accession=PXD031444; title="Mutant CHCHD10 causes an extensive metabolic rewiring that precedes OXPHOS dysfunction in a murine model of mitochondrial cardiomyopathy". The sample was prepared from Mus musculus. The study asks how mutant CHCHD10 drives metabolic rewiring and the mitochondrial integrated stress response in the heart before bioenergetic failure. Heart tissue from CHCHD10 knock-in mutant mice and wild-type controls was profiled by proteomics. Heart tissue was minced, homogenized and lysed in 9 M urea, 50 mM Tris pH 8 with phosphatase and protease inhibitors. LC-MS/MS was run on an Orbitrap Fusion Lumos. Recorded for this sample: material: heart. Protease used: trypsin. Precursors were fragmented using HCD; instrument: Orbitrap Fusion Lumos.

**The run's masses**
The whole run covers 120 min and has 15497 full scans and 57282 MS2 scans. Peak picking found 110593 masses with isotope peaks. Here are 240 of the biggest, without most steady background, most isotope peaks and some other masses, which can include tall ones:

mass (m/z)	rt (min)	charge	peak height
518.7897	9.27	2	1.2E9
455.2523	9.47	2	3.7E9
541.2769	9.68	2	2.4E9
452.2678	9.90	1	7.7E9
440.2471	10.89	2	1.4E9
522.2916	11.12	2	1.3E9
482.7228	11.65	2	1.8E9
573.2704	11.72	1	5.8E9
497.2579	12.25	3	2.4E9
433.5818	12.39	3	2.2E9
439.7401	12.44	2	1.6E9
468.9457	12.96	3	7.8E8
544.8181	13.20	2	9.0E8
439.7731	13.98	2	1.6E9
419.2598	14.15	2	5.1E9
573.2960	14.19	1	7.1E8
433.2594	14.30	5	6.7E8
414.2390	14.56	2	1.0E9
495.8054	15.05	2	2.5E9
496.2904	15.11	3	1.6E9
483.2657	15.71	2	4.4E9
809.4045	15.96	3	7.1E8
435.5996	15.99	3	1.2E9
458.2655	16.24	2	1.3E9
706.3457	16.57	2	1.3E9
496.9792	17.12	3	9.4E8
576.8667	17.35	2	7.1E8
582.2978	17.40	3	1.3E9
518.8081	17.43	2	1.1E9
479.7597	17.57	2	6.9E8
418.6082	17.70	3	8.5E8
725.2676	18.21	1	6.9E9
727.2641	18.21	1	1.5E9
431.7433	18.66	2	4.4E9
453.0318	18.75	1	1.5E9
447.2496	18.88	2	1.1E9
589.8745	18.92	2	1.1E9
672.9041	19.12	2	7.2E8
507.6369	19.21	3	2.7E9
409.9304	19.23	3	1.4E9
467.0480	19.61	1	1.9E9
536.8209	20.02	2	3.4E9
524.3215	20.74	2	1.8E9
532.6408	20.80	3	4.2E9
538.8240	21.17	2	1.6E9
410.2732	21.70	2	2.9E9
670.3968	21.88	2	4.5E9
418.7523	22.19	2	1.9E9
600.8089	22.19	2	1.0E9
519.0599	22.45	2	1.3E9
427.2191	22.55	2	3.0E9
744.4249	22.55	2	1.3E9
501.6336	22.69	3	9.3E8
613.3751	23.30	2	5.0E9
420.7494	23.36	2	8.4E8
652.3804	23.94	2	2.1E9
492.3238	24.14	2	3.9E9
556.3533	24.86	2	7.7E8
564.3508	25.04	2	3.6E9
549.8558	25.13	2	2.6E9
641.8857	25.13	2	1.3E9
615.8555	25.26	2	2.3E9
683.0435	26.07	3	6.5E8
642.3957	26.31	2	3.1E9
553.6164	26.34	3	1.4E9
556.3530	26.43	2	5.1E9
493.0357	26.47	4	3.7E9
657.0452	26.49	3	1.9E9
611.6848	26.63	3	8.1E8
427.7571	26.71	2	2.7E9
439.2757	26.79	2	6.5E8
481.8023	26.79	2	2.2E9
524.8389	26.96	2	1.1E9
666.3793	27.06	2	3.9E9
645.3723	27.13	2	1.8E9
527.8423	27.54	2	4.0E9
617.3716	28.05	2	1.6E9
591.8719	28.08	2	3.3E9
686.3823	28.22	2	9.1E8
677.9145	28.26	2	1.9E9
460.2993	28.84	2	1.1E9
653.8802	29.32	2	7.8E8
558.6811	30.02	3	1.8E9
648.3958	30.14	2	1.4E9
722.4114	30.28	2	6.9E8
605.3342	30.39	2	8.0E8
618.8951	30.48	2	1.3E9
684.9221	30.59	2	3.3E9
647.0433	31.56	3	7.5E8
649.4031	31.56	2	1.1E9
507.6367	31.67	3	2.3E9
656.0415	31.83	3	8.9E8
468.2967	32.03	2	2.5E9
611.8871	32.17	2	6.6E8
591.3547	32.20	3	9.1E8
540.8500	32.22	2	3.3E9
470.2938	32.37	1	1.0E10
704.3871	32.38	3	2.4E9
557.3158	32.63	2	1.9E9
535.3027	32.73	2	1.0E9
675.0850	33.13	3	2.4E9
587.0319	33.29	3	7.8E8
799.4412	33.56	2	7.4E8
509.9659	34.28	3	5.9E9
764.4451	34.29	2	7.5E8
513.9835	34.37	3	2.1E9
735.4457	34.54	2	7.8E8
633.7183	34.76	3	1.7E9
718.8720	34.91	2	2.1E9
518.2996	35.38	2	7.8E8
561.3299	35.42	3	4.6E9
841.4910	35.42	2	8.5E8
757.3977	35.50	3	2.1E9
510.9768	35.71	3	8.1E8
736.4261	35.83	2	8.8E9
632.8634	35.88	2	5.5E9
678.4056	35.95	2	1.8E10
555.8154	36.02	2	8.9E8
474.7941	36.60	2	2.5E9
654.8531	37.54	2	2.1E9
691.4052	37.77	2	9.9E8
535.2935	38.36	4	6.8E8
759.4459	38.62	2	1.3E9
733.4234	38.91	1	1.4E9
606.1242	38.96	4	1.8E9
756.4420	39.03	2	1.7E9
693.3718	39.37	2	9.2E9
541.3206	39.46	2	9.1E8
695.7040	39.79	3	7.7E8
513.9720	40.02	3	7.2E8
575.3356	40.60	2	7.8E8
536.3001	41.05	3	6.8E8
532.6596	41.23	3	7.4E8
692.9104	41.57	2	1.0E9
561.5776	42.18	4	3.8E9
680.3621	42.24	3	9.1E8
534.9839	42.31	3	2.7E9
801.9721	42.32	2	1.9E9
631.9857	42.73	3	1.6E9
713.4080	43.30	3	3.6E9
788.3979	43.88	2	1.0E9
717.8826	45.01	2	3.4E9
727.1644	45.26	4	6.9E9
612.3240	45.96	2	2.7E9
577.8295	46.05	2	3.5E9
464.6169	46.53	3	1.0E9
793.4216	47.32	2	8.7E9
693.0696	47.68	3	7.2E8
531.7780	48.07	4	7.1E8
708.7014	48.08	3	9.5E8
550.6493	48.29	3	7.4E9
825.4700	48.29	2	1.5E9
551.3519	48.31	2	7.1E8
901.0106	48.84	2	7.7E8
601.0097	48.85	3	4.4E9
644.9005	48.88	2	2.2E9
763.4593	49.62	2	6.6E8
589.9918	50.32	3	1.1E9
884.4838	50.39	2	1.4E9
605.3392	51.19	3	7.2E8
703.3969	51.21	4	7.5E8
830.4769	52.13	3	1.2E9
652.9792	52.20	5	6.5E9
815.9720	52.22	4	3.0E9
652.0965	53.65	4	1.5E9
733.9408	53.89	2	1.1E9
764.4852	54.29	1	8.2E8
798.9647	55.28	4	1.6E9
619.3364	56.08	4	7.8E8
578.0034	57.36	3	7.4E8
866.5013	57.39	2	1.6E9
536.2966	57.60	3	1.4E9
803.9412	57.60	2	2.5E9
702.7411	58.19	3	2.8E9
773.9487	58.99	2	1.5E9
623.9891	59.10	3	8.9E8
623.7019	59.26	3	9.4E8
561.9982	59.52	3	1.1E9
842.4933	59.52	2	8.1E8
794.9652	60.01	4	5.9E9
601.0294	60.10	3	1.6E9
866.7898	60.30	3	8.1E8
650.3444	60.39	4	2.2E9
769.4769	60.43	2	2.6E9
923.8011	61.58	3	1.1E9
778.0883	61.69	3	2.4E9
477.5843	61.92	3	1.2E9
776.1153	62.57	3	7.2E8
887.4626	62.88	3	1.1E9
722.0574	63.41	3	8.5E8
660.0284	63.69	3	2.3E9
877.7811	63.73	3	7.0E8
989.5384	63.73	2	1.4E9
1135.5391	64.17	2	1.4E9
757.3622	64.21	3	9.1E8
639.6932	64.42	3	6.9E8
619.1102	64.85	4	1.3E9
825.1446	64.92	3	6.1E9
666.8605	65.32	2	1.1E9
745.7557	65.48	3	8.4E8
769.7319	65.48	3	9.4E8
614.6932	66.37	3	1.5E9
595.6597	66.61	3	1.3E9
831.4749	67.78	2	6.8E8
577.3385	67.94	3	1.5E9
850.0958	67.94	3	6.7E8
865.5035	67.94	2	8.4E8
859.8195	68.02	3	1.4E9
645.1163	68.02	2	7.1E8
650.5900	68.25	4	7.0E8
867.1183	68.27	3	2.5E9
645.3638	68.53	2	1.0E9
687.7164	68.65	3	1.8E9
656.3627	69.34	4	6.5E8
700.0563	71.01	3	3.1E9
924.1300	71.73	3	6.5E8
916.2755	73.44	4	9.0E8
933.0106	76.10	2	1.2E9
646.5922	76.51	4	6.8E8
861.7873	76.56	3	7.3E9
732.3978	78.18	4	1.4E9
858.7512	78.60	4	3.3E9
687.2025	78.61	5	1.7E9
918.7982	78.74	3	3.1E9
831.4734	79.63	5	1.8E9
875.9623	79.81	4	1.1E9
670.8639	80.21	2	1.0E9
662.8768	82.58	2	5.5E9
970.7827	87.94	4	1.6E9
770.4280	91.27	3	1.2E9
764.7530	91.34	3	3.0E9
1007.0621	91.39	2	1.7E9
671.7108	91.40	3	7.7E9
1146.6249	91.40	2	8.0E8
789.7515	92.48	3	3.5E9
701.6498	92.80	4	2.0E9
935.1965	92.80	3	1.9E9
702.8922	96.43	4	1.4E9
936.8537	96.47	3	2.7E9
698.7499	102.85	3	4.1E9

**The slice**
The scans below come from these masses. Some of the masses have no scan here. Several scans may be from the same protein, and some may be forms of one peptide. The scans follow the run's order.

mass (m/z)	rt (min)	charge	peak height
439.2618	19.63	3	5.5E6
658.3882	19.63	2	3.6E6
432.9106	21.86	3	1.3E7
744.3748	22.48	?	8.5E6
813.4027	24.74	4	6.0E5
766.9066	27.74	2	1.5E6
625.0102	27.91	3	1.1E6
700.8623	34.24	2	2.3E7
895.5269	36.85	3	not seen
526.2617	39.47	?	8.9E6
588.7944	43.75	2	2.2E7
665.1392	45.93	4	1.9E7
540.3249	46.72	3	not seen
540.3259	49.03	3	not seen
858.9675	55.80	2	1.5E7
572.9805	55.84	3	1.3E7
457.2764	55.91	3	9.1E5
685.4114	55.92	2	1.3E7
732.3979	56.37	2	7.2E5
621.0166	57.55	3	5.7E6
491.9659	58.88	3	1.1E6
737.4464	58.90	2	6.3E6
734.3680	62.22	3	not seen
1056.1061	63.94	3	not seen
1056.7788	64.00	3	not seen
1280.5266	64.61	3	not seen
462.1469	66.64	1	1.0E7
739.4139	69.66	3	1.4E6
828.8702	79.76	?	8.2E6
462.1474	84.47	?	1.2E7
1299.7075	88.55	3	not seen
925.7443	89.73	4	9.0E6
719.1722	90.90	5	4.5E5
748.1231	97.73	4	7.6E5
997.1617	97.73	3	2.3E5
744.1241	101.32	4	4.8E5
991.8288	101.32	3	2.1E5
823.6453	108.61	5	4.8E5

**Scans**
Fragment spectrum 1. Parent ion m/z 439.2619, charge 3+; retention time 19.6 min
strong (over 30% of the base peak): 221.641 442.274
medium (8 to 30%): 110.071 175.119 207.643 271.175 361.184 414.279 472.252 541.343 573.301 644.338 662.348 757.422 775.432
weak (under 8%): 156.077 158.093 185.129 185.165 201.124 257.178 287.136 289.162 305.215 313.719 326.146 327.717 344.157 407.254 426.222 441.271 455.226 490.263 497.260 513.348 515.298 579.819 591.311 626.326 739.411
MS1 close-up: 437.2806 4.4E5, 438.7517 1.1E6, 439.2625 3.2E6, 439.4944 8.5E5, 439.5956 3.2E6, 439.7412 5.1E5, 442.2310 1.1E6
Explained peaks:
m/z 110.071: immonium H
m/z 158.093: y1-NH3
m/z 175.119: y1
m/z 221.641: b1(2+)
m/z 271.175: b2(2+)
m/z 287.136: y2-NH3
m/z 305.215: tag ion
m/z 327.717: b3(2+)
m/z 414.279: a1
m/z 442.274: b1
m/z 513.348: a2
m/z 541.343: b2
m/z 644.338: y6-H2O
m/z 662.348: y6
m/z 757.422: y7-H2O
m/z 775.432: y7
Call: (+304.21)-HVITLGSER 90%

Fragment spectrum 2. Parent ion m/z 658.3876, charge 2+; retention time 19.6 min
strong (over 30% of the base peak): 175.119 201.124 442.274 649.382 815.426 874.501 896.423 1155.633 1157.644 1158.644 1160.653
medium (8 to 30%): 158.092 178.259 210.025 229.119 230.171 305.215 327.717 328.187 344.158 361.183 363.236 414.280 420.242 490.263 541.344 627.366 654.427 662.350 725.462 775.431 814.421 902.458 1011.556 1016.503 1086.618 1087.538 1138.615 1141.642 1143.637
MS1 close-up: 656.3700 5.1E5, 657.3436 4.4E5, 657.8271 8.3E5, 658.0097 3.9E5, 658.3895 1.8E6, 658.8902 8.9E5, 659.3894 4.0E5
The same neutral mass as scan 1, in a different charge state and at about the same time. Shared peaks include that scan's b1, b2, y1, y6 and y7.
Explained peaks:
m/z 158.092: y1-NH3
m/z 175.119: y1
m/z 305.215: tag ion
m/z 414.280: a1
m/z 442.274: b1
m/z 541.344: b2
m/z 649.382: precursor-H2O(2+)
m/z 654.427: b3
m/z 662.350: y6
m/z 775.431: y7
m/z 874.501: y8
Call: (+304.21)-HVITLGSER 95%

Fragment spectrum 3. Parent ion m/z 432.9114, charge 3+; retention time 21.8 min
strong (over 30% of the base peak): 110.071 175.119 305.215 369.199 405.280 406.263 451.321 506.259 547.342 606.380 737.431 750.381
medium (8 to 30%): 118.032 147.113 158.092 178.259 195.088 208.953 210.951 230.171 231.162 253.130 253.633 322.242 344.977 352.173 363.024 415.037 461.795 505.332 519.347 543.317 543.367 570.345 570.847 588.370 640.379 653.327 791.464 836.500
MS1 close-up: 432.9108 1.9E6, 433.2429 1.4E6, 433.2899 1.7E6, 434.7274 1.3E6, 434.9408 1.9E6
Explained peaks:
m/z 110.071: immonium H
m/z 158.092: y1-NH3
m/z 175.119: y1
m/z 195.088: internal HG
m/z 253.633: y4(2+)
m/z 305.215: tag ion
m/z 352.173: y3-NH3
m/z 369.199: y3
m/z 406.263: a1
m/z 506.259: y4
m/z 519.347: a2
m/z 547.342: b2
m/z 653.327: y5
m/z 750.381: y6
m/z 791.464: b4
Call: (+304.21)-ELPFHGHR 99%

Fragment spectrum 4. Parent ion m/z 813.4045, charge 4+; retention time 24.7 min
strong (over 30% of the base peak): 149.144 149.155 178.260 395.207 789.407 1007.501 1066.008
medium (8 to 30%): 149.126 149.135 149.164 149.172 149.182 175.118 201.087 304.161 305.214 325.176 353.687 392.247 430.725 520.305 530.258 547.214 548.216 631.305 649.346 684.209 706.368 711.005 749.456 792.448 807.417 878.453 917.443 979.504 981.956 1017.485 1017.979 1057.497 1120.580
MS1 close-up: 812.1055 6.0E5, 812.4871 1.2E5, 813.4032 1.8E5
Explained peaks:
m/z 175.118: y1
m/z 201.087: internal AE
m/z 304.161: y2
m/z 305.214: tag ion
m/z 392.247: b1
m/z 520.305: b2
m/z 530.258: y4
m/z 631.305: y5
m/z 649.346: b3
m/z 706.368: b4
m/z 711.005: y15(3+)
m/z 789.407: b5-H2O
m/z 807.417: b5
m/z 878.453: b6
m/z 917.443: y12(2+)
m/z 979.504: a7
m/z 981.956: y13(2+)
m/z 1007.501: b7
m/z 1017.485: y14(2+)
m/z 1017.979: y14(2+) iso1
m/z 1057.497: y15-NH3(2+)
m/z 1066.008: y15(2+)
m/z 1120.580: b8
Call: (+304.21)-SQEGTAEIPAEC(+57.02)QEEHSK(+304.21)TPEER 99%

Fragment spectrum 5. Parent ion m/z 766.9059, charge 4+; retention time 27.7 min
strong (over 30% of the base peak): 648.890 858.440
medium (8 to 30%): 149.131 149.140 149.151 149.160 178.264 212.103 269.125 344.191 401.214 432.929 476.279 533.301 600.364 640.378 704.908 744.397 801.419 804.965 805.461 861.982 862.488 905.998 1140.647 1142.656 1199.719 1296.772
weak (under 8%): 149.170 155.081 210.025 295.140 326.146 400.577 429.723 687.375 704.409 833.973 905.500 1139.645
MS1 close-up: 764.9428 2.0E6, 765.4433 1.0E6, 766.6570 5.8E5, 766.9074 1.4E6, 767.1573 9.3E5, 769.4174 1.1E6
Explained peaks:
m/z 155.081: internal GP
m/z 212.103: internal GGP
m/z 269.125: internal GGGP
m/z 326.146: internal PGGGG
m/z 400.577: y10(3+)
m/z 432.929: y11(3+)
m/z 476.279: b3
m/z 533.301: b4
m/z 600.364: y10(2+)
m/z 640.378: y11-NH3(2+)
m/z 648.890: y11(2+)
m/z 687.375: b6
m/z 704.409: y12-NH3(2+)
m/z 704.908: y12-NH3(2+) iso1
m/z 744.397: b7
m/z 801.419: b8
m/z 804.965: y14(2+)
m/z 805.461: y14(2+) iso1
m/z 858.440: b9
m/z 861.982: y16(2+)
m/z 862.488: y16(2+) iso1
m/z 905.500: y17(2+)
m/z 905.998: y17(2+) iso1
m/z 1199.719: y10
m/z 1296.772: y11
Call: (+304.21)-GGGGPGGGGPGGGGASGGPSQPPGGGGPGIRK(+304.21) isolated at M+1 90%

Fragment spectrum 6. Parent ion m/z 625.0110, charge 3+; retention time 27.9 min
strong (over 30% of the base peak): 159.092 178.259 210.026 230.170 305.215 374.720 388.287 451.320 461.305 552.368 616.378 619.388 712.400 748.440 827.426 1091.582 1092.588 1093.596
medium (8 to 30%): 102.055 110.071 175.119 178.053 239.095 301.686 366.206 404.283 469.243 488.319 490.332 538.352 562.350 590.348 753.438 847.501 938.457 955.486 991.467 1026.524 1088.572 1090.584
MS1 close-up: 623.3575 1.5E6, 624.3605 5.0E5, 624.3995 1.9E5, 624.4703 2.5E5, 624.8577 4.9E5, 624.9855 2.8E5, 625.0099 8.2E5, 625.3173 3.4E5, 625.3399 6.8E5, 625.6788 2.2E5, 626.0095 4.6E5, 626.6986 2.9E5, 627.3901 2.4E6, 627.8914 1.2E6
Explained peaks:
m/z 102.055: immonium E
m/z 159.092: immonium W
m/z 301.686: b2-NH3(2+)
m/z 305.215: tag ion
m/z 366.206: b3-NH3(2+)
m/z 374.720: b3(2+)
m/z 451.320: y1
m/z 469.243: y5-H2O(2+)
m/z 552.368: y2
m/z 562.350: internal K(+304.21)E
m/z 619.388: b2
m/z 712.400: y3
m/z 827.426: y4
m/z 847.501: b4
m/z 938.457: y5-NH3
m/z 955.486: y5
m/z 1026.524: y6
Call: WK(+304.21)EVAQDC(+57.02)TK(+304.21) 99%

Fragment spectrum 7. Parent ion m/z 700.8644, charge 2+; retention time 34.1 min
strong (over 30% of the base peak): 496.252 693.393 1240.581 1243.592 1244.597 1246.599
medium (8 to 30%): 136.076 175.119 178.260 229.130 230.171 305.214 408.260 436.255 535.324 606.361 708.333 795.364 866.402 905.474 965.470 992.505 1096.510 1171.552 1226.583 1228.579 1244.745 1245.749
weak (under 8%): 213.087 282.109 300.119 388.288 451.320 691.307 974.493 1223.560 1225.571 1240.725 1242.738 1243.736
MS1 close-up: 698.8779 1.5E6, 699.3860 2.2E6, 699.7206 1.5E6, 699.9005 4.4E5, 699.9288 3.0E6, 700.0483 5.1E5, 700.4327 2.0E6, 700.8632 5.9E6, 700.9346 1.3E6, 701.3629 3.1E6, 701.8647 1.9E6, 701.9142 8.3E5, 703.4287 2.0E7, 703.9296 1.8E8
Explained peaks:
m/z 136.076: immonium Y
m/z 175.119: y1
m/z 213.087: internal PD
m/z 229.130: y2-NH3
m/z 282.109: internal SPD-H2O
m/z 300.119: internal SPD
m/z 305.214: tag ion
m/z 408.260: a1
m/z 436.255: b1
m/z 496.252: y4
m/z 535.324: b2
m/z 606.361: b3
m/z 691.307: y6-NH3
m/z 693.393: b4
m/z 708.333: y6
m/z 795.364: y7
m/z 866.402: y8
m/z 905.474: b6
m/z 965.470: y9
m/z 974.493: b7-H2O
m/z 992.505: b7
Call: (+304.21)-MVASPDSYAR 99%

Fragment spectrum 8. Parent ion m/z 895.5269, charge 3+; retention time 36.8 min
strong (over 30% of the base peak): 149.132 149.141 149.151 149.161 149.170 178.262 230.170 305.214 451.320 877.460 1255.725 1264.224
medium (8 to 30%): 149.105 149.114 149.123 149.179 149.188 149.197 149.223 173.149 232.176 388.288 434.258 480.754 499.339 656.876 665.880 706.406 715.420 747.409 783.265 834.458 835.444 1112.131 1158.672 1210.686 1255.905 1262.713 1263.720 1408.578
Explained peaks:
m/z 305.214: tag ion
m/z 434.258: b1
m/z 451.320: y1
m/z 499.339: y3(2+)
m/z 656.876: b6-H2O(2+)
m/z 665.880: b6(2+)
m/z 706.406: b7-H2O(2+)
m/z 715.420: b7(2+)
m/z 835.444: b9-H2O(2+)
m/z 1158.672: b4
Call: (+304.21)-EK(+304.21)YEATVEENK(+304.21)K(+304.21) 99%

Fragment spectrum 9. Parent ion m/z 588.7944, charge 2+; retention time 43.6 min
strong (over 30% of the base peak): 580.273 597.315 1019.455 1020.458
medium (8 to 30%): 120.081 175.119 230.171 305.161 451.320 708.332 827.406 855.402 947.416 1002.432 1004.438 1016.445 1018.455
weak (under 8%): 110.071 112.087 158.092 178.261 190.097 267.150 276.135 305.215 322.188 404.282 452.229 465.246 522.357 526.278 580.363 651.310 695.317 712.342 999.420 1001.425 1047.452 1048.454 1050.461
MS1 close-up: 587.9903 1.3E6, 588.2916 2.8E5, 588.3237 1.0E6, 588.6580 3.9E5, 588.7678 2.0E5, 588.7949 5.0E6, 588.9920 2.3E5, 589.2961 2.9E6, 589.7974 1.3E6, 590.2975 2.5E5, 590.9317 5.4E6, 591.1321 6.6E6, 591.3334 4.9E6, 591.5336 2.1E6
Explained peaks:
m/z 112.087: immonium R-NH3
m/z 120.081: immonium F
m/z 158.092: y1-NH3
m/z 175.119: y1
m/z 276.135: internal AGF
m/z 305.161: y2-NH3
m/z 305.215: tag ion
m/z 322.188: y2
m/z 452.229: y3-NH3
m/z 465.246: b1
m/z 526.278: y4
m/z 580.273: b2
m/z 597.315: y5
m/z 651.310: b3
m/z 695.317: y6-NH3
m/z 708.332: b4
m/z 712.342: y6
m/z 827.406: a5
m/z 855.402: b5
Call: (+304.21)-C(+57.02)DAGFFR 99%

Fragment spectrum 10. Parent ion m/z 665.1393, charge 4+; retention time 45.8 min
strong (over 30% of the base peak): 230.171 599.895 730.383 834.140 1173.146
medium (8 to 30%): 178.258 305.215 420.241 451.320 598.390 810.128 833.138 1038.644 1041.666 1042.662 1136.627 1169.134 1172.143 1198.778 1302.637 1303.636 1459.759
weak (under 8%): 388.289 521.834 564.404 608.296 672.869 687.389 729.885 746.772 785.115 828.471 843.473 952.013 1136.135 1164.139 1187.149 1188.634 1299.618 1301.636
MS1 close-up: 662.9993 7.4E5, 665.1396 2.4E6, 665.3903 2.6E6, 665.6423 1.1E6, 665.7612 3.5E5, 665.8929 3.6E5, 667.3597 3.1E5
Explained peaks:
m/z 305.215: tag ion
m/z 420.241: b1
m/z 451.320: y1
m/z 598.390: y2
m/z 599.895: y5(2+)
m/z 672.869: b6(2+)
m/z 687.389: b10(3+)
m/z 730.383: b7(2+)
m/z 746.772: y11(3+)
m/z 1198.778: y5
m/z 1459.759: b7
Call: (+304.21)-DYK(+304.21)AEEDPAK(+304.21)FK(+304.21) 90%

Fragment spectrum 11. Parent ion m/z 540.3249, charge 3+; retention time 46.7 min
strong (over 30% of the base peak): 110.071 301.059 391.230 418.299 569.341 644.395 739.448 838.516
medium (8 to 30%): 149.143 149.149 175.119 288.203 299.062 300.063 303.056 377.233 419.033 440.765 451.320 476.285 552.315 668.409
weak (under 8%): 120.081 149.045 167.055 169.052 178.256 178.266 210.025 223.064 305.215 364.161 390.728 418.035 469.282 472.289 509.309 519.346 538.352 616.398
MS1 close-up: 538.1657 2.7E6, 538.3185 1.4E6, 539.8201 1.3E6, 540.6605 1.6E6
Explained peaks:
m/z 110.071: immonium H
m/z 175.119: y1
m/z 305.215: tag ion
m/z 364.161: internal PEH
m/z 391.230: b4(2+)
m/z 418.299: b1
m/z 440.765: b5(2+)
m/z 472.289: y4
m/z 476.285: b6(2+)
m/z 552.315: y5-NH3
m/z 569.341: y5
m/z 616.398: a3
m/z 644.395: b3
m/z 668.409: y6
m/z 739.448: y7
m/z 838.516: y8
Call: (+304.21)-LPEHVAVPPTVR 99%

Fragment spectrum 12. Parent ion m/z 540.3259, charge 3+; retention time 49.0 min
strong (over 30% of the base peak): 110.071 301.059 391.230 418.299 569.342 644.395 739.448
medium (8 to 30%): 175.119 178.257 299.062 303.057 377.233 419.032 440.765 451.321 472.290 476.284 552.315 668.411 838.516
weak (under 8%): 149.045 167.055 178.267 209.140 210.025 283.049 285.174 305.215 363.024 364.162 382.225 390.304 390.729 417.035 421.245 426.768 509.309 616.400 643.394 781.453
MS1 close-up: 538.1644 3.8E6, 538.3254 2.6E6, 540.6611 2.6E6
Same precursor as scan 11, but 2 min later. Shared peaks include scan 11's b5(2+), b6(2+), y1, y4, y5, y6, y7 and y8.
Explained peaks:
m/z 110.071: immonium H
m/z 175.119: y1
m/z 285.174: y5(2+)
m/z 305.215: tag ion
m/z 364.162: internal PEH
m/z 382.225: b4-H2O(2+)
m/z 390.304: a1
m/z 391.230: b4(2+)
m/z 418.299: b1
m/z 440.765: b5(2+)
m/z 472.290: y4
m/z 476.284: b6(2+)
m/z 552.315: y5-NH3
m/z 569.342: y5
m/z 616.400: a3
m/z 644.395: b3
m/z 668.411: y6
m/z 739.448: y7
m/z 781.453: b4
m/z 838.516: y8
Call: (+304.21)-LPEHVAVPPTVR 99%

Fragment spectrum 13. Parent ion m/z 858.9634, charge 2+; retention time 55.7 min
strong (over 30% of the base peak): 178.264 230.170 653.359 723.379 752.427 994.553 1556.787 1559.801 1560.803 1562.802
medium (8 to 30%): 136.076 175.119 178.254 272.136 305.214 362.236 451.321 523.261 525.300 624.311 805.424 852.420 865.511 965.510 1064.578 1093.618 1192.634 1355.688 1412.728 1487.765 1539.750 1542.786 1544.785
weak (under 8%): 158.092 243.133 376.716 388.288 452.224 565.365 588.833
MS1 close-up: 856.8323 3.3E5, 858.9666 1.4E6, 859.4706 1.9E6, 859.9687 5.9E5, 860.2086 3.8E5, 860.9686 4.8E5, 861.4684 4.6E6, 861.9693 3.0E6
Explained peaks:
m/z 136.076: immonium Y
m/z 158.092: y1-NH3
m/z 175.119: y1
m/z 243.133: internal IE
m/z 272.136: y2-NH3
m/z 305.214: tag ion
m/z 362.236: b1
m/z 452.224: y3
m/z 523.261: y4
m/z 525.300: b2
m/z 624.311: y5
m/z 653.359: b3
m/z 723.379: y6
m/z 752.427: b4
m/z 852.420: y7
m/z 865.511: b5
m/z 965.510: y8
m/z 994.553: b6
m/z 1064.578: y9
m/z 1093.618: b7
m/z 1192.634: y10
m/z 1355.688: y11
Call: (+304.21)-GYQVIEVTAYNR 99%

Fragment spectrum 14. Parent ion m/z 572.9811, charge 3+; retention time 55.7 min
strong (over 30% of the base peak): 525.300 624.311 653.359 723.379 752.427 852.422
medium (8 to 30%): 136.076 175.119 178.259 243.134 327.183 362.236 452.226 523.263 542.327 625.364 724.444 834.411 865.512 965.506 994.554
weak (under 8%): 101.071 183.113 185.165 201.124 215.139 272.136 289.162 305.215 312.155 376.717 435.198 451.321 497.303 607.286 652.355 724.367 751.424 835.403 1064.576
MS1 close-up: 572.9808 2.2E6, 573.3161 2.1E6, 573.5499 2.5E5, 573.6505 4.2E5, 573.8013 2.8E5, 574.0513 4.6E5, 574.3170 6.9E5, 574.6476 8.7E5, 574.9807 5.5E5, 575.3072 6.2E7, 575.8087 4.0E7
Same neutral mass as scan 13, at another charge and at about the same time. The peaks in common include that scan's y1, y3, y4, y5, y6, y7, y8 and y9.
Explained peaks:
m/z 101.071: immonium Q
m/z 136.076: immonium Y
m/z 175.119: y1
m/z 183.113: internal VT-H2O
m/z 201.124: internal VT
m/z 215.139: internal IE-CO
m/z 243.134: internal IE
m/z 272.136: y2-NH3
m/z 289.162: y2
m/z 305.215: tag ion
m/z 362.236: b1
m/z 435.198: y3-NH3
m/z 452.226: y3
m/z 497.303: a2
m/z 523.263: y4
m/z 525.300: b2
m/z 607.286: y5-NH3
m/z 624.311: y5
m/z 625.364: a3
m/z 653.359: b3
m/z 723.379: y6
m/z 752.427: b4
m/z 834.411: y7-H2O
m/z 835.403: y7-NH3
m/z 852.422: y7
m/z 865.512: b5
m/z 965.506: y8
m/z 994.554: b6
m/z 1064.576: y9
Call: (+304.21)-GYQVIEVTAYNR 99%

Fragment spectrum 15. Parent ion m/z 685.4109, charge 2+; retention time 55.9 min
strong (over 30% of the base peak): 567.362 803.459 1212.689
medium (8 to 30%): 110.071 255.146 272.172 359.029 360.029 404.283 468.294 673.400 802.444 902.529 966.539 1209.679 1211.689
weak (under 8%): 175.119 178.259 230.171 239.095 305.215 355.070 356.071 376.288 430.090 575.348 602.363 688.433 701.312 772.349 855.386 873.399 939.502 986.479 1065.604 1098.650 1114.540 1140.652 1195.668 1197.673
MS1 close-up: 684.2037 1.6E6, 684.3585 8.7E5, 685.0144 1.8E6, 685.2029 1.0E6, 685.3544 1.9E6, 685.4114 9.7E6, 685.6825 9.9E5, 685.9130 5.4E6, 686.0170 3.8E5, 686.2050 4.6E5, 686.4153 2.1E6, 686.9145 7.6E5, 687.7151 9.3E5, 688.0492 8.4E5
Explained peaks:
m/z 175.119: y1
m/z 255.146: y2-NH3
m/z 272.172: y2
m/z 305.215: tag ion
m/z 376.288: a1
m/z 404.283: b1
m/z 468.294: y4
m/z 567.362: y5
m/z 575.348: b4
m/z 688.433: b5
m/z 803.459: b6
m/z 902.529: b7
m/z 966.539: y10
m/z 1098.650: b9
Call: (+304.21)-VGGGIDVPVPR 99%

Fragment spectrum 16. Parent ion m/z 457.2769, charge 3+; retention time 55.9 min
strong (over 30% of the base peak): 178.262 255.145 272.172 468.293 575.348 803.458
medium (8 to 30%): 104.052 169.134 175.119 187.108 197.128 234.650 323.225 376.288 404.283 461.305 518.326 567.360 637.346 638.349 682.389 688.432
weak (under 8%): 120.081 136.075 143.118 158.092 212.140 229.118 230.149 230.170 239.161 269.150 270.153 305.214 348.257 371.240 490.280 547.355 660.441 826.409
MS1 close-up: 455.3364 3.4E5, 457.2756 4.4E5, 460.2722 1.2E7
Same neutral mass as scan 15, in a different charge state and at about the same time. Recurring here: that scan's b1, b4, b5, b6, y1, y2, y4 and y5.
Explained peaks:
m/z 158.092: y1-NH3
m/z 169.134: internal VP-CO
m/z 175.119: y1
m/z 197.128: internal VP
m/z 229.118: internal ID
m/z 234.650: y4(2+)
m/z 255.145: y2-NH3
m/z 272.172: y2
m/z 305.214: tag ion
m/z 371.240: y3
m/z 376.288: a1
m/z 404.283: b1
m/z 461.305: b2
m/z 468.293: y4
m/z 518.326: b3
m/z 547.355: a4
m/z 567.360: y5
m/z 575.348: b4
m/z 660.441: a5
m/z 682.389: y6
m/z 688.432: b5
m/z 803.458: b6
Call: (+304.21)-VGGGIDVPVPR 99%

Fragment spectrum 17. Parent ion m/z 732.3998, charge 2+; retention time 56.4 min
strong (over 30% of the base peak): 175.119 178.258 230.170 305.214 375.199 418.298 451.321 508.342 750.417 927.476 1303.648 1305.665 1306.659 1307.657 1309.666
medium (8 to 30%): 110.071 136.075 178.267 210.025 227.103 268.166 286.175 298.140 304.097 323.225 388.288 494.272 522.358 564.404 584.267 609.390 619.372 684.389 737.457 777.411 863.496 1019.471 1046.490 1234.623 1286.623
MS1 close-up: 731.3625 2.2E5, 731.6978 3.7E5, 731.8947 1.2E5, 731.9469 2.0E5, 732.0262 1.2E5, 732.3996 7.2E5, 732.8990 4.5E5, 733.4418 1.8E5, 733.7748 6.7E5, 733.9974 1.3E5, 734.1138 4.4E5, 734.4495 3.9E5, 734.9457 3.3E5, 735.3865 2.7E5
Explained peaks:
m/z 175.119: y1
m/z 305.214: tag ion
m/z 375.199: y3
m/z 418.298: b1
m/z 584.267: y5-NH3
m/z 619.372: b3
m/z 750.417: b4
m/z 863.496: b5
m/z 1046.490: y9
Call: (+304.21)-LNSMLPEAER 99%

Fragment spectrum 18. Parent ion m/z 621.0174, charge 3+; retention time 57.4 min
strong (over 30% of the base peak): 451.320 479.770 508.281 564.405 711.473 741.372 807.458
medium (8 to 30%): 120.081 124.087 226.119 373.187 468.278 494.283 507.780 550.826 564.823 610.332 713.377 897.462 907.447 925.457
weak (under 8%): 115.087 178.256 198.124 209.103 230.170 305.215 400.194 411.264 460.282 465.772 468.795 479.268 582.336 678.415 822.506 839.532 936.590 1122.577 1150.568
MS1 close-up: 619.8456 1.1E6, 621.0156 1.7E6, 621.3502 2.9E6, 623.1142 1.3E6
Explained peaks:
m/z 120.081: immonium F
m/z 305.215: tag ion
m/z 373.187: internal PQF
m/z 400.194: b3
m/z 451.320: y1
m/z 460.282: y5-NH3(2+)
m/z 468.795: y5(2+)
m/z 564.405: y2
m/z 582.336: a5
m/z 610.332: b5
m/z 711.473: y3
m/z 713.377: a6
m/z 741.372: b6
m/z 822.506: y4-NH3
m/z 839.532: y4
m/z 897.462: a8
m/z 907.447: b8-H2O
m/z 925.457: b8
m/z 936.590: y5
m/z 1122.577: a10
m/z 1150.568: b10
Call: NREPLMPSPQFIK(+304.21) 99%

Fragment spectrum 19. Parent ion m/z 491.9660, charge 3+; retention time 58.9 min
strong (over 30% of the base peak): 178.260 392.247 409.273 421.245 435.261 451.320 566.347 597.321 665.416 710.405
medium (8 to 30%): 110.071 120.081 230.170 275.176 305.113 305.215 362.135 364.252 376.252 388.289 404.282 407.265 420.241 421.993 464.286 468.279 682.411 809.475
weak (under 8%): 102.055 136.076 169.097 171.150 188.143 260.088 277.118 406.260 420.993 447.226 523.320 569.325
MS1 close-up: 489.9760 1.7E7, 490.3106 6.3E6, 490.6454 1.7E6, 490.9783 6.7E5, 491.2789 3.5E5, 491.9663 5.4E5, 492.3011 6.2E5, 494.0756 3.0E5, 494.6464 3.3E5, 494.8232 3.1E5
Explained peaks:
m/z 102.055: immonium E
m/z 136.076: immonium Y
m/z 305.215: tag ion
m/z 451.320: y1
m/z 468.279: b1
m/z 566.347: y2
m/z 569.325: a2
m/z 597.321: b2
m/z 665.416: y3
m/z 682.411: a3
m/z 710.405: b3
m/z 809.475: b4
Call: (+304.21)-YELVVDK(+304.21) 99%

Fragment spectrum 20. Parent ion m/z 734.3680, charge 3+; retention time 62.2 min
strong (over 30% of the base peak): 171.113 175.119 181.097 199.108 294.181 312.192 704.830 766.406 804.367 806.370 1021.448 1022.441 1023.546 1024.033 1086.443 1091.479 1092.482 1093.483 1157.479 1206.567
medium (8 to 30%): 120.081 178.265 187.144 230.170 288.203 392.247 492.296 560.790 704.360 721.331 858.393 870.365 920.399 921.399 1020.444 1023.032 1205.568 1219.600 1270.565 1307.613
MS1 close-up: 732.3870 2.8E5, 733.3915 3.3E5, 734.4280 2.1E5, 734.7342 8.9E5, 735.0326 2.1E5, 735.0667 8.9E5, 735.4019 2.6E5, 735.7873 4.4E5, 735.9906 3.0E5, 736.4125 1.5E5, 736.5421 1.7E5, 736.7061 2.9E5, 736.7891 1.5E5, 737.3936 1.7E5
Explained peaks:
m/z 120.081: immonium F
m/z 175.119: y1
m/z 392.247: b1
m/z 766.406: b4
m/z 858.393: y8
Call: (+304.21)-SPYNPGFLYGSPTPEDR 90%

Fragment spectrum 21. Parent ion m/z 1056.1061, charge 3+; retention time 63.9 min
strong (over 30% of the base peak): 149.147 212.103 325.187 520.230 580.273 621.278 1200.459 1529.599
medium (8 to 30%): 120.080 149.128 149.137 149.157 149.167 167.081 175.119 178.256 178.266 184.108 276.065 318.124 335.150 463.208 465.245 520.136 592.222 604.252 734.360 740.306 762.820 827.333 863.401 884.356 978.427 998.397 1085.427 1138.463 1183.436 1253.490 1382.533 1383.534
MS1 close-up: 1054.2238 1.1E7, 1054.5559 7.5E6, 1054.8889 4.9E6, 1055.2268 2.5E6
Explained peaks:
m/z 120.080: immonium F
m/z 175.119: y1
m/z 184.108: internal PN-CO
m/z 212.103: internal PN
m/z 276.065: internal DC(+57.02)
m/z 318.124: y2-NH3
m/z 325.187: internal PNL
m/z 335.150: y2
m/z 463.208: y3
m/z 465.245: b1
m/z 520.136: internal EDC(+57.02)D
m/z 520.230: y4
m/z 580.273: b2
m/z 604.252: y5-NH3
m/z 621.278: y5
m/z 734.360: y6
m/z 740.306: b3
m/z 827.333: b4
m/z 863.401: y7
m/z 884.356: b5
m/z 978.427: y8
m/z 998.397: b6
m/z 1085.427: b7
m/z 1138.463: y9
m/z 1183.436: b8-NH3
m/z 1200.459: b8
m/z 1253.490: y10
m/z 1382.533: y11
m/z 1383.534: y11 iso1
m/z 1529.599: y12
Call: (+304.21)-C(+57.02)DC(+57.02)SGNSDPNLIFEDC(+57.02)DEITGQC(+57.02)R 90%

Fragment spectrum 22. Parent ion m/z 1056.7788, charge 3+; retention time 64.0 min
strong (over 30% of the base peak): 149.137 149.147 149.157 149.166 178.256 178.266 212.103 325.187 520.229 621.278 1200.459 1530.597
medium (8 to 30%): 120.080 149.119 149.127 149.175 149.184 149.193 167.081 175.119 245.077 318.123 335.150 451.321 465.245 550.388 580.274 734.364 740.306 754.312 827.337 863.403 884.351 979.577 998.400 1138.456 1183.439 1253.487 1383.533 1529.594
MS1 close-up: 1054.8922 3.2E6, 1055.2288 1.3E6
Explained peaks:
m/z 120.080: immonium F
m/z 175.119: y1
m/z 212.103: internal PN
m/z 245.077: internal ED
m/z 318.123: y2-NH3
m/z 325.187: internal PNL
m/z 335.150: y2
m/z 465.245: b1
m/z 520.229: y4
m/z 580.274: b2
m/z 621.278: y5
m/z 734.364: y6
m/z 740.306: b3
m/z 827.337: b4
m/z 863.403: y7
m/z 884.351: b5
m/z 998.400: b6
m/z 1138.456: y9
m/z 1183.439: b8-NH3
m/z 1200.459: b8
m/z 1253.487: y10
m/z 1529.594: y12
m/z 1530.597: y12 iso1
Call: (+304.21)-C(+57.02)DC(+57.02)SGNSDPNLIFEDC(+57.02)DEITGQC(+57.02)R isolated at M+2 95%

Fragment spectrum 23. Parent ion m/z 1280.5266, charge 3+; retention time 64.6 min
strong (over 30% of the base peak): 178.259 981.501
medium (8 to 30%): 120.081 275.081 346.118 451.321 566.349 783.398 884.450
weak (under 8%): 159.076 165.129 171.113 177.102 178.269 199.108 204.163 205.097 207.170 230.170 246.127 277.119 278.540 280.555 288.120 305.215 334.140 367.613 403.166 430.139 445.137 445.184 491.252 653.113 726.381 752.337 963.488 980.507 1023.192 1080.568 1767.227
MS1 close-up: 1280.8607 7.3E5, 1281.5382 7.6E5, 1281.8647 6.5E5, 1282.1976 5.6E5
Explained peaks:
m/z 120.081: immonium F
m/z 159.076: internal TG
m/z 171.113: internal AV
m/z 177.102: internal GF-CO
m/z 199.108: internal PT
m/z 205.097: internal GF
m/z 275.081: b2
m/z 277.119: internal FE
m/z 288.120: internal TGE
m/z 305.215: tag ion
m/z 334.140: internal EGF
m/z 346.118: b3
m/z 403.166: internal EC(+57.02)L
m/z 430.139: internal GPC(+57.02)D
m/z 445.184: b4
m/z 451.321: y1
m/z 491.252: y6(2+)
m/z 566.349: y2
m/z 726.381: y3
m/z 783.398: y4
m/z 884.450: y5
m/z 963.488: y6-H2O
m/z 981.501: y6
m/z 1080.568: y7
Call: NC(+57.02)AVC(+57.02)NC(+57.02)GGGPC(+57.02)DSVTGEC(+57.02)LEEGFEVPTGC(+57.02)DK(+304.21) 90%

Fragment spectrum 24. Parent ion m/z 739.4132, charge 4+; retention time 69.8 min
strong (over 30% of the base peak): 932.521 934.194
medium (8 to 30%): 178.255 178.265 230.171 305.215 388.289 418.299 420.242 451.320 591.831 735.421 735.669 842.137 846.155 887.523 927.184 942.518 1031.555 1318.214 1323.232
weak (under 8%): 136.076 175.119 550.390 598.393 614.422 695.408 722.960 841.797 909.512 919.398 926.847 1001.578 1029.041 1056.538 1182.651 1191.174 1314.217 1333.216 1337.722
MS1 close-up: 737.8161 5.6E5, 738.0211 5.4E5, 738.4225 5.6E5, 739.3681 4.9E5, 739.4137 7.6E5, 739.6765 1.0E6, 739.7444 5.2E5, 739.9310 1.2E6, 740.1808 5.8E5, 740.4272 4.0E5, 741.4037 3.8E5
Explained peaks: no assignments
Call: no reliable match

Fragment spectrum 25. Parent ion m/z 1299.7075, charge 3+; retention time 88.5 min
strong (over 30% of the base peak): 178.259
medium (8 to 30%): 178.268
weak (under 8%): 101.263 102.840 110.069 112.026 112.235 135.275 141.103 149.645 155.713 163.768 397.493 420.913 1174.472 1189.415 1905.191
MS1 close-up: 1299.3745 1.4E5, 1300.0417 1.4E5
Explained peaks: no assignments
Call: not identified

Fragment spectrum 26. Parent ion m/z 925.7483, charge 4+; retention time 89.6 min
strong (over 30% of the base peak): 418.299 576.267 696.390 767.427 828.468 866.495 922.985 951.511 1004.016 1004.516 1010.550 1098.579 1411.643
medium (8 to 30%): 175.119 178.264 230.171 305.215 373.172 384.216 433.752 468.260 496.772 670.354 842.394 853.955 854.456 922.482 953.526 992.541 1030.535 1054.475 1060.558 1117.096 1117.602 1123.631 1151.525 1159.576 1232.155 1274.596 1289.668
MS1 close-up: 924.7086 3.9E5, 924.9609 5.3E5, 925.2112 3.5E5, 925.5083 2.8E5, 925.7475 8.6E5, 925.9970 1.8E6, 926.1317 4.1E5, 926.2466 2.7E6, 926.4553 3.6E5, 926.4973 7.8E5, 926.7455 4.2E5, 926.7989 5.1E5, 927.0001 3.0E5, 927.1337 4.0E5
Explained peaks:
m/z 175.119: y1
m/z 305.215: tag ion
m/z 373.172: internal DAVS
m/z 418.299: b1
m/z 696.390: b3
m/z 767.427: b4
m/z 828.468: y7
m/z 853.955: y12(2+)
m/z 854.456: y12(2+) iso1
m/z 866.495: b5
m/z 922.482: y13(2+)
m/z 922.985: y13(2+) iso1
m/z 953.526: b6
m/z 992.541: b7-H2O
m/z 1004.016: y14(2+)
m/z 1004.516: y14(2+) iso1
m/z 1010.550: b7
m/z 1030.535: y9
m/z 1060.558: y15(2+)
m/z 1117.096: y16(2+)
m/z 1117.602: y16(2+) iso1
m/z 1123.631: b8
m/z 1159.576: y10
m/z 1274.596: y11
Call: (+304.21)-IYDAVSGIDTQIIYHK(+304.21)DESDNLLNQAR 99%
Further peaks fit a co-eluting peptide: (+304.21)-LFQEEFPGIPYPPDAAVEC(+57.02)HR (3+, m/z 926.13): y7 842.394, b5 951.511, y9 1054.475, b6 1098.579, y10 1151.525, y12 1411.643

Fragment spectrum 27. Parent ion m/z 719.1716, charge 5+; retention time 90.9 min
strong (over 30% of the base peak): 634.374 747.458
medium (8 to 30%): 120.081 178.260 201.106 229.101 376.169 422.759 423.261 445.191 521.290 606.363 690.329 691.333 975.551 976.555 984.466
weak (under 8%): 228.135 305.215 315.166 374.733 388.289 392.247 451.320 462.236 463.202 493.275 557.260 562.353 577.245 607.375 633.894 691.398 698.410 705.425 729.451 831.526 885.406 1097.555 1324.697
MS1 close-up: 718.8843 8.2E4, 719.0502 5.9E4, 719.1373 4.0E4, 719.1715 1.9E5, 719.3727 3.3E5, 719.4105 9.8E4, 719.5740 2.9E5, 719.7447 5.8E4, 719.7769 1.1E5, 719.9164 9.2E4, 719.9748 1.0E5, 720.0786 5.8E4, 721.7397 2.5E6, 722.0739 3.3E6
Explained peaks:
m/z 305.215: tag ion
m/z 493.275: b2
m/z 557.260: y4
m/z 606.363: b3
m/z 633.894: b6(2+)
m/z 698.410: b7(2+)
m/z 705.425: b4
m/z 885.406: y7
m/z 984.466: y8
m/z 1097.555: y9
Call: (+304.21)-GMLVEK(+304.21)ESMDTIDQATHLVEQAHNMR 90%

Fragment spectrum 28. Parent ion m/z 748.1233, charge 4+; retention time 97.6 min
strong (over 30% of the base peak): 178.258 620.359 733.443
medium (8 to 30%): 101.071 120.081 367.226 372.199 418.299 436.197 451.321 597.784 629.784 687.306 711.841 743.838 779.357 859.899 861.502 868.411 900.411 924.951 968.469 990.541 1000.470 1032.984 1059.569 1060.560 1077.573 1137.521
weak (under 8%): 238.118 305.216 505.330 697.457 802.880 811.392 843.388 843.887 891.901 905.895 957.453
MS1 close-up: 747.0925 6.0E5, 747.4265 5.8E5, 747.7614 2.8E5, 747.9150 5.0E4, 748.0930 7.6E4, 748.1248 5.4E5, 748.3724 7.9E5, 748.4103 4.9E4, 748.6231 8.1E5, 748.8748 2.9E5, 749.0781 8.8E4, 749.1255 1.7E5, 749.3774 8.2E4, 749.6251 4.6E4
Explained peaks:
m/z 101.071: immonium Q
m/z 305.216: tag ion
m/z 372.199: y3-CH4SO
m/z 418.299: b1
m/z 436.197: y3
m/z 505.330: b2
m/z 597.784: y10-CH4SO(2+)
m/z 620.359: b3
m/z 629.784: y10(2+)
m/z 687.306: y6-CH4SO
m/z 711.841: y12-CH4SO(2+)
m/z 733.443: b4
m/z 743.838: y12(2+)
m/z 779.357: y13(2+)
m/z 811.392: y14-CH4SO(2+)
m/z 843.388: y14(2+)
m/z 843.887: y14(2+) iso1
m/z 861.502: b5
m/z 868.411: y15-CH4SO(2+)
m/z 891.901: y15-NH3(2+)
m/z 900.411: y15(2+)
m/z 968.469: y17-CH4SO(2+)
m/z 990.541: b6
m/z 1000.470: y17(2+)
m/z 1059.569: b7-H2O
m/z 1060.560: b7-NH3
m/z 1077.573: b7
Call: (+304.21)-LSDLQESINQALDHVRDAEDM(+15.99)NR 99%

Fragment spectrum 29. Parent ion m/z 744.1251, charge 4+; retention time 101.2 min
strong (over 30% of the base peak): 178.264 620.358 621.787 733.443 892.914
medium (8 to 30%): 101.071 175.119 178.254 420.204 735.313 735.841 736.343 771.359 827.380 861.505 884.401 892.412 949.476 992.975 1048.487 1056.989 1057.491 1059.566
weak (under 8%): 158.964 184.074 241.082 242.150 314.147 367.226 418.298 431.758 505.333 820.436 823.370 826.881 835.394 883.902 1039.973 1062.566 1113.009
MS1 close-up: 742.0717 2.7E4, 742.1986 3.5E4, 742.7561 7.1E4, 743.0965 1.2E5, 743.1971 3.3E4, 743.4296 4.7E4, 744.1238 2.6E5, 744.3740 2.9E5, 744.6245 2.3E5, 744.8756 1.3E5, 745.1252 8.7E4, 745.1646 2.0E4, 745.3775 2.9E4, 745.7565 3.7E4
Against scan 28, this peptide measures about 15.99 Da lighter. Recurring here: scan 28's b1, b2, b3, b4 and b5. Moved by the same mass, divided by the ion's charge: that scan's y3 to 420.204, y10(2+) to 621.787, y12(2+) to 735.841, y13(2+) to 771.359, y14(2+) to 835.394.
Explained peaks:
m/z 101.071: immonium Q
m/z 175.119: y1
m/z 242.150: internal LQ
m/z 314.147: internal NQA
m/z 418.298: b1
m/z 420.204: y3
m/z 505.333: b2
m/z 620.358: b3
m/z 621.787: y10(2+)
m/z 733.443: b4
m/z 735.313: y6
m/z 735.841: y12(2+)
m/z 736.343: y12(2+) iso1
m/z 771.359: y13(2+)
m/z 826.881: y14-NH3(2+)
m/z 827.380: y14-NH3(2+) iso1
m/z 835.394: y14(2+)
m/z 861.505: b5
m/z 883.902: y15-NH3(2+)
m/z 884.401: y15-NH3(2+) iso1
m/z 892.412: y15(2+)
m/z 1048.487: y18-NH3(2+)
m/z 1056.989: y18(2+)
m/z 1057.491: y18(2+) iso1
m/z 1059.566: b7-H2O
m/z 1062.566: b16(2+)
Call: (+304.21)-LSDLQESINQALDHVRDAEDMNR 99%

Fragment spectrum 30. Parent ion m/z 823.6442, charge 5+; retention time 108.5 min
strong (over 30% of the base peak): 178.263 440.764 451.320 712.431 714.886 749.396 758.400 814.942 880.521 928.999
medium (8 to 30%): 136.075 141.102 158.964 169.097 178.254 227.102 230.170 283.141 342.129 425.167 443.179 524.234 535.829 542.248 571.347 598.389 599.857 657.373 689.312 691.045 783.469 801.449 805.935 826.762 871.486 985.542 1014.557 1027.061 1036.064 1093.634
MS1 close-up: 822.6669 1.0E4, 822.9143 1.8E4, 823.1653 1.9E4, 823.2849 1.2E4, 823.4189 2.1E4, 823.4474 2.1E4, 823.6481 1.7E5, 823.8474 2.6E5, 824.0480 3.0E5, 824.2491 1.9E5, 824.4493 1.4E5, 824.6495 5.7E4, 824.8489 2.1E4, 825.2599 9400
Explained peaks:
m/z 136.075: immonium Y
m/z 141.102: internal PA-CO
m/z 169.097: internal PA
m/z 227.102: internal PE
m/z 283.141: internal PAN
m/z 342.129: internal PED
m/z 440.764: y5(2+)
m/z 443.179: internal TPED
m/z 451.320: y1
m/z 535.829: b4(2+)
m/z 542.248: internal PEDTV
m/z 571.347: b5(2+)
m/z 598.389: y2
m/z 599.857: b6(2+)
m/z 657.373: b7(2+)
m/z 689.312: internal PEDTVF
m/z 712.431: y3
m/z 714.886: b8(2+)
m/z 749.396: b9-H2O(2+)
m/z 758.400: b9(2+)
m/z 783.469: y4
m/z 801.449: y12(2+)
m/z 805.935: b10-H2O(2+)
m/z 814.942: b10(2+)
m/z 871.486: b11(2+)
m/z 880.521: y5
m/z 928.999: b12(2+)
m/z 985.542: b13(2+)
m/z 1027.061: b14-H2O(2+)
m/z 1036.064: b14(2+)
m/z 1093.634: y8
Call: (+304.21)-K(+304.21)GEFAGDDSLLDLTPEDTVFYVGGVPANFK(+304.21) 99%

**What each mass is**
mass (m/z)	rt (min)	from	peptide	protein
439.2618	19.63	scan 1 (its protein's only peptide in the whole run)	(+304.21)-HVITLGSER	Actl11 (rests on one peptide)
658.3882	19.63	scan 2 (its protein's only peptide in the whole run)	(+304.21)-HVITLGSER	Actl11 (rests on one peptide)
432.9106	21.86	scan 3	(+304.21)-ELPFHGHR	Hdhd5
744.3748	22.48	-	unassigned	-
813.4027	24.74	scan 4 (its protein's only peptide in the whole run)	(+304.21)-SQEGTAEIPAEC(+57.02)QEEHSK(+304.21)TPEER	Tnks1bp1 (rests on one peptide)
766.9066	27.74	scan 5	(+304.21)-GGGGPGGGGPGGGGASGGPSQPPGGGGPGIRK(+304.21) isolated at M+1	Khsrp
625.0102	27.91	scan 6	WK(+304.21)EVAQDC(+57.02)TK(+304.21)	Tomm70
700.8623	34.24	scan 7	(+304.21)-MVASPDSYAR	Sgca
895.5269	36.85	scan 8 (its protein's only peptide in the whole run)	(+304.21)-EK(+304.21)YEATVEENK(+304.21)K(+304.21)	Mycbp (rests on one peptide)
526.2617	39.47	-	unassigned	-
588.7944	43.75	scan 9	(+304.21)-C(+57.02)DAGFFR	Lama4
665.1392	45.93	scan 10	(+304.21)-DYK(+304.21)AEEDPAK(+304.21)FK(+304.21)	Pitpna
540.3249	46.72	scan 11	(+304.21)-LPEHVAVPPTVR	Sgca
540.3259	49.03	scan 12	(+304.21)-LPEHVAVPPTVR	Sgca
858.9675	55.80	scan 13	(+304.21)-GYQVIEVTAYNR	Sgca
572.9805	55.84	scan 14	(+304.21)-GYQVIEVTAYNR	Sgca
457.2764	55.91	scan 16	(+304.21)-VGGGIDVPVPR	Khsrp
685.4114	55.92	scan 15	(+304.21)-VGGGIDVPVPR	Khsrp
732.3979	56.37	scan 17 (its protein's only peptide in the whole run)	(+304.21)-LNSMLPEAER	Borcs5 (rests on one peptide)
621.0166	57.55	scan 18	NREPLMPSPQFIK(+304.21)	Tomm70
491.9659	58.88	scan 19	(+304.21)-YELVVDK(+304.21)	Lama4
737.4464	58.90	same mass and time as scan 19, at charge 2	(+304.21)-YELVVDK(+304.21)	Lama4
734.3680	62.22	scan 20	(+304.21)-SPYNPGFLYGSPTPEDR	Sgca
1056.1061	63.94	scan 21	(+304.21)-C(+57.02)DC(+57.02)SGNSDPNLIFEDC(+57.02)DEITGQC(+57.02)R	Lama4
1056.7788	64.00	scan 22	(+304.21)-C(+57.02)DC(+57.02)SGNSDPNLIFEDC(+57.02)DEITGQC(+57.02)R isolated at M+2	Lama4
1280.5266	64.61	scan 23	NC(+57.02)AVC(+57.02)NC(+57.02)GGGPC(+57.02)DSVTGEC(+57.02)LEEGFEVPTGC(+57.02)DK(+304.21)	Lama4
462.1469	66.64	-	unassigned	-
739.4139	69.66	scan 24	unassigned	-
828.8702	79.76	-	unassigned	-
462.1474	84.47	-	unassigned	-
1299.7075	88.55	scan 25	unassigned	-
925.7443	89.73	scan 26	(+304.21)-IYDAVSGIDTQIIYHK(+304.21)DESDNLLNQAR	Lama4
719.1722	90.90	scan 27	(+304.21)-GMLVEK(+304.21)ESMDTIDQATHLVEQAHNMR	Lama4
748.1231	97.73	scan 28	(+304.21)-LSDLQESINQALDHVRDAEDM(+15.99)NR	Lama4
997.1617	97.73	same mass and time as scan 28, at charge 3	(+304.21)-LSDLQESINQALDHVRDAEDM(+15.99)NR	Lama4
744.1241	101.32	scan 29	(+304.21)-LSDLQESINQALDHVRDAEDMNR	Lama4
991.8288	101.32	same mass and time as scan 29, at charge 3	(+304.21)-LSDLQESINQALDHVRDAEDMNR	Lama4
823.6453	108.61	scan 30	(+304.21)-K(+304.21)GEFAGDDSLLDLTPEDTVFYVGGVPANFK(+304.21)	Lama4

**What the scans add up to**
- Scans 5, 15 and 16: 2 peptides of Far upstream element-binding protein 2 (Khsrp, Q3U0V1). These scans cover residues 41-72 and 322-332 of its 748 residues.
- Scans 6 and 18: 2 peptides of Mitochondrial import receptor subunit TOM70 (Tomm70, Q9CZW5). These scans cover residues 172-181 and 249-261 of its 611 residues.
- Scans 7, 11, 12, 13, 14 and 20: 4 peptides of Alpha-sarcoglycan (Sgca, P82350). These scans cover residues 48-59, 82-110 and 212-221 of its 387 residues.
- Scans 9, 19, 21, 22, 23, 26, 27, 28, 29 and 30: 8 peptides of Laminin subunit alpha-4 (Lama4, P97927). These scans cover residues 67-73, 187-210, 237-268, 360-385, 478-500, 644-670, 958-987 and 1319-1325 of its 1816 residues.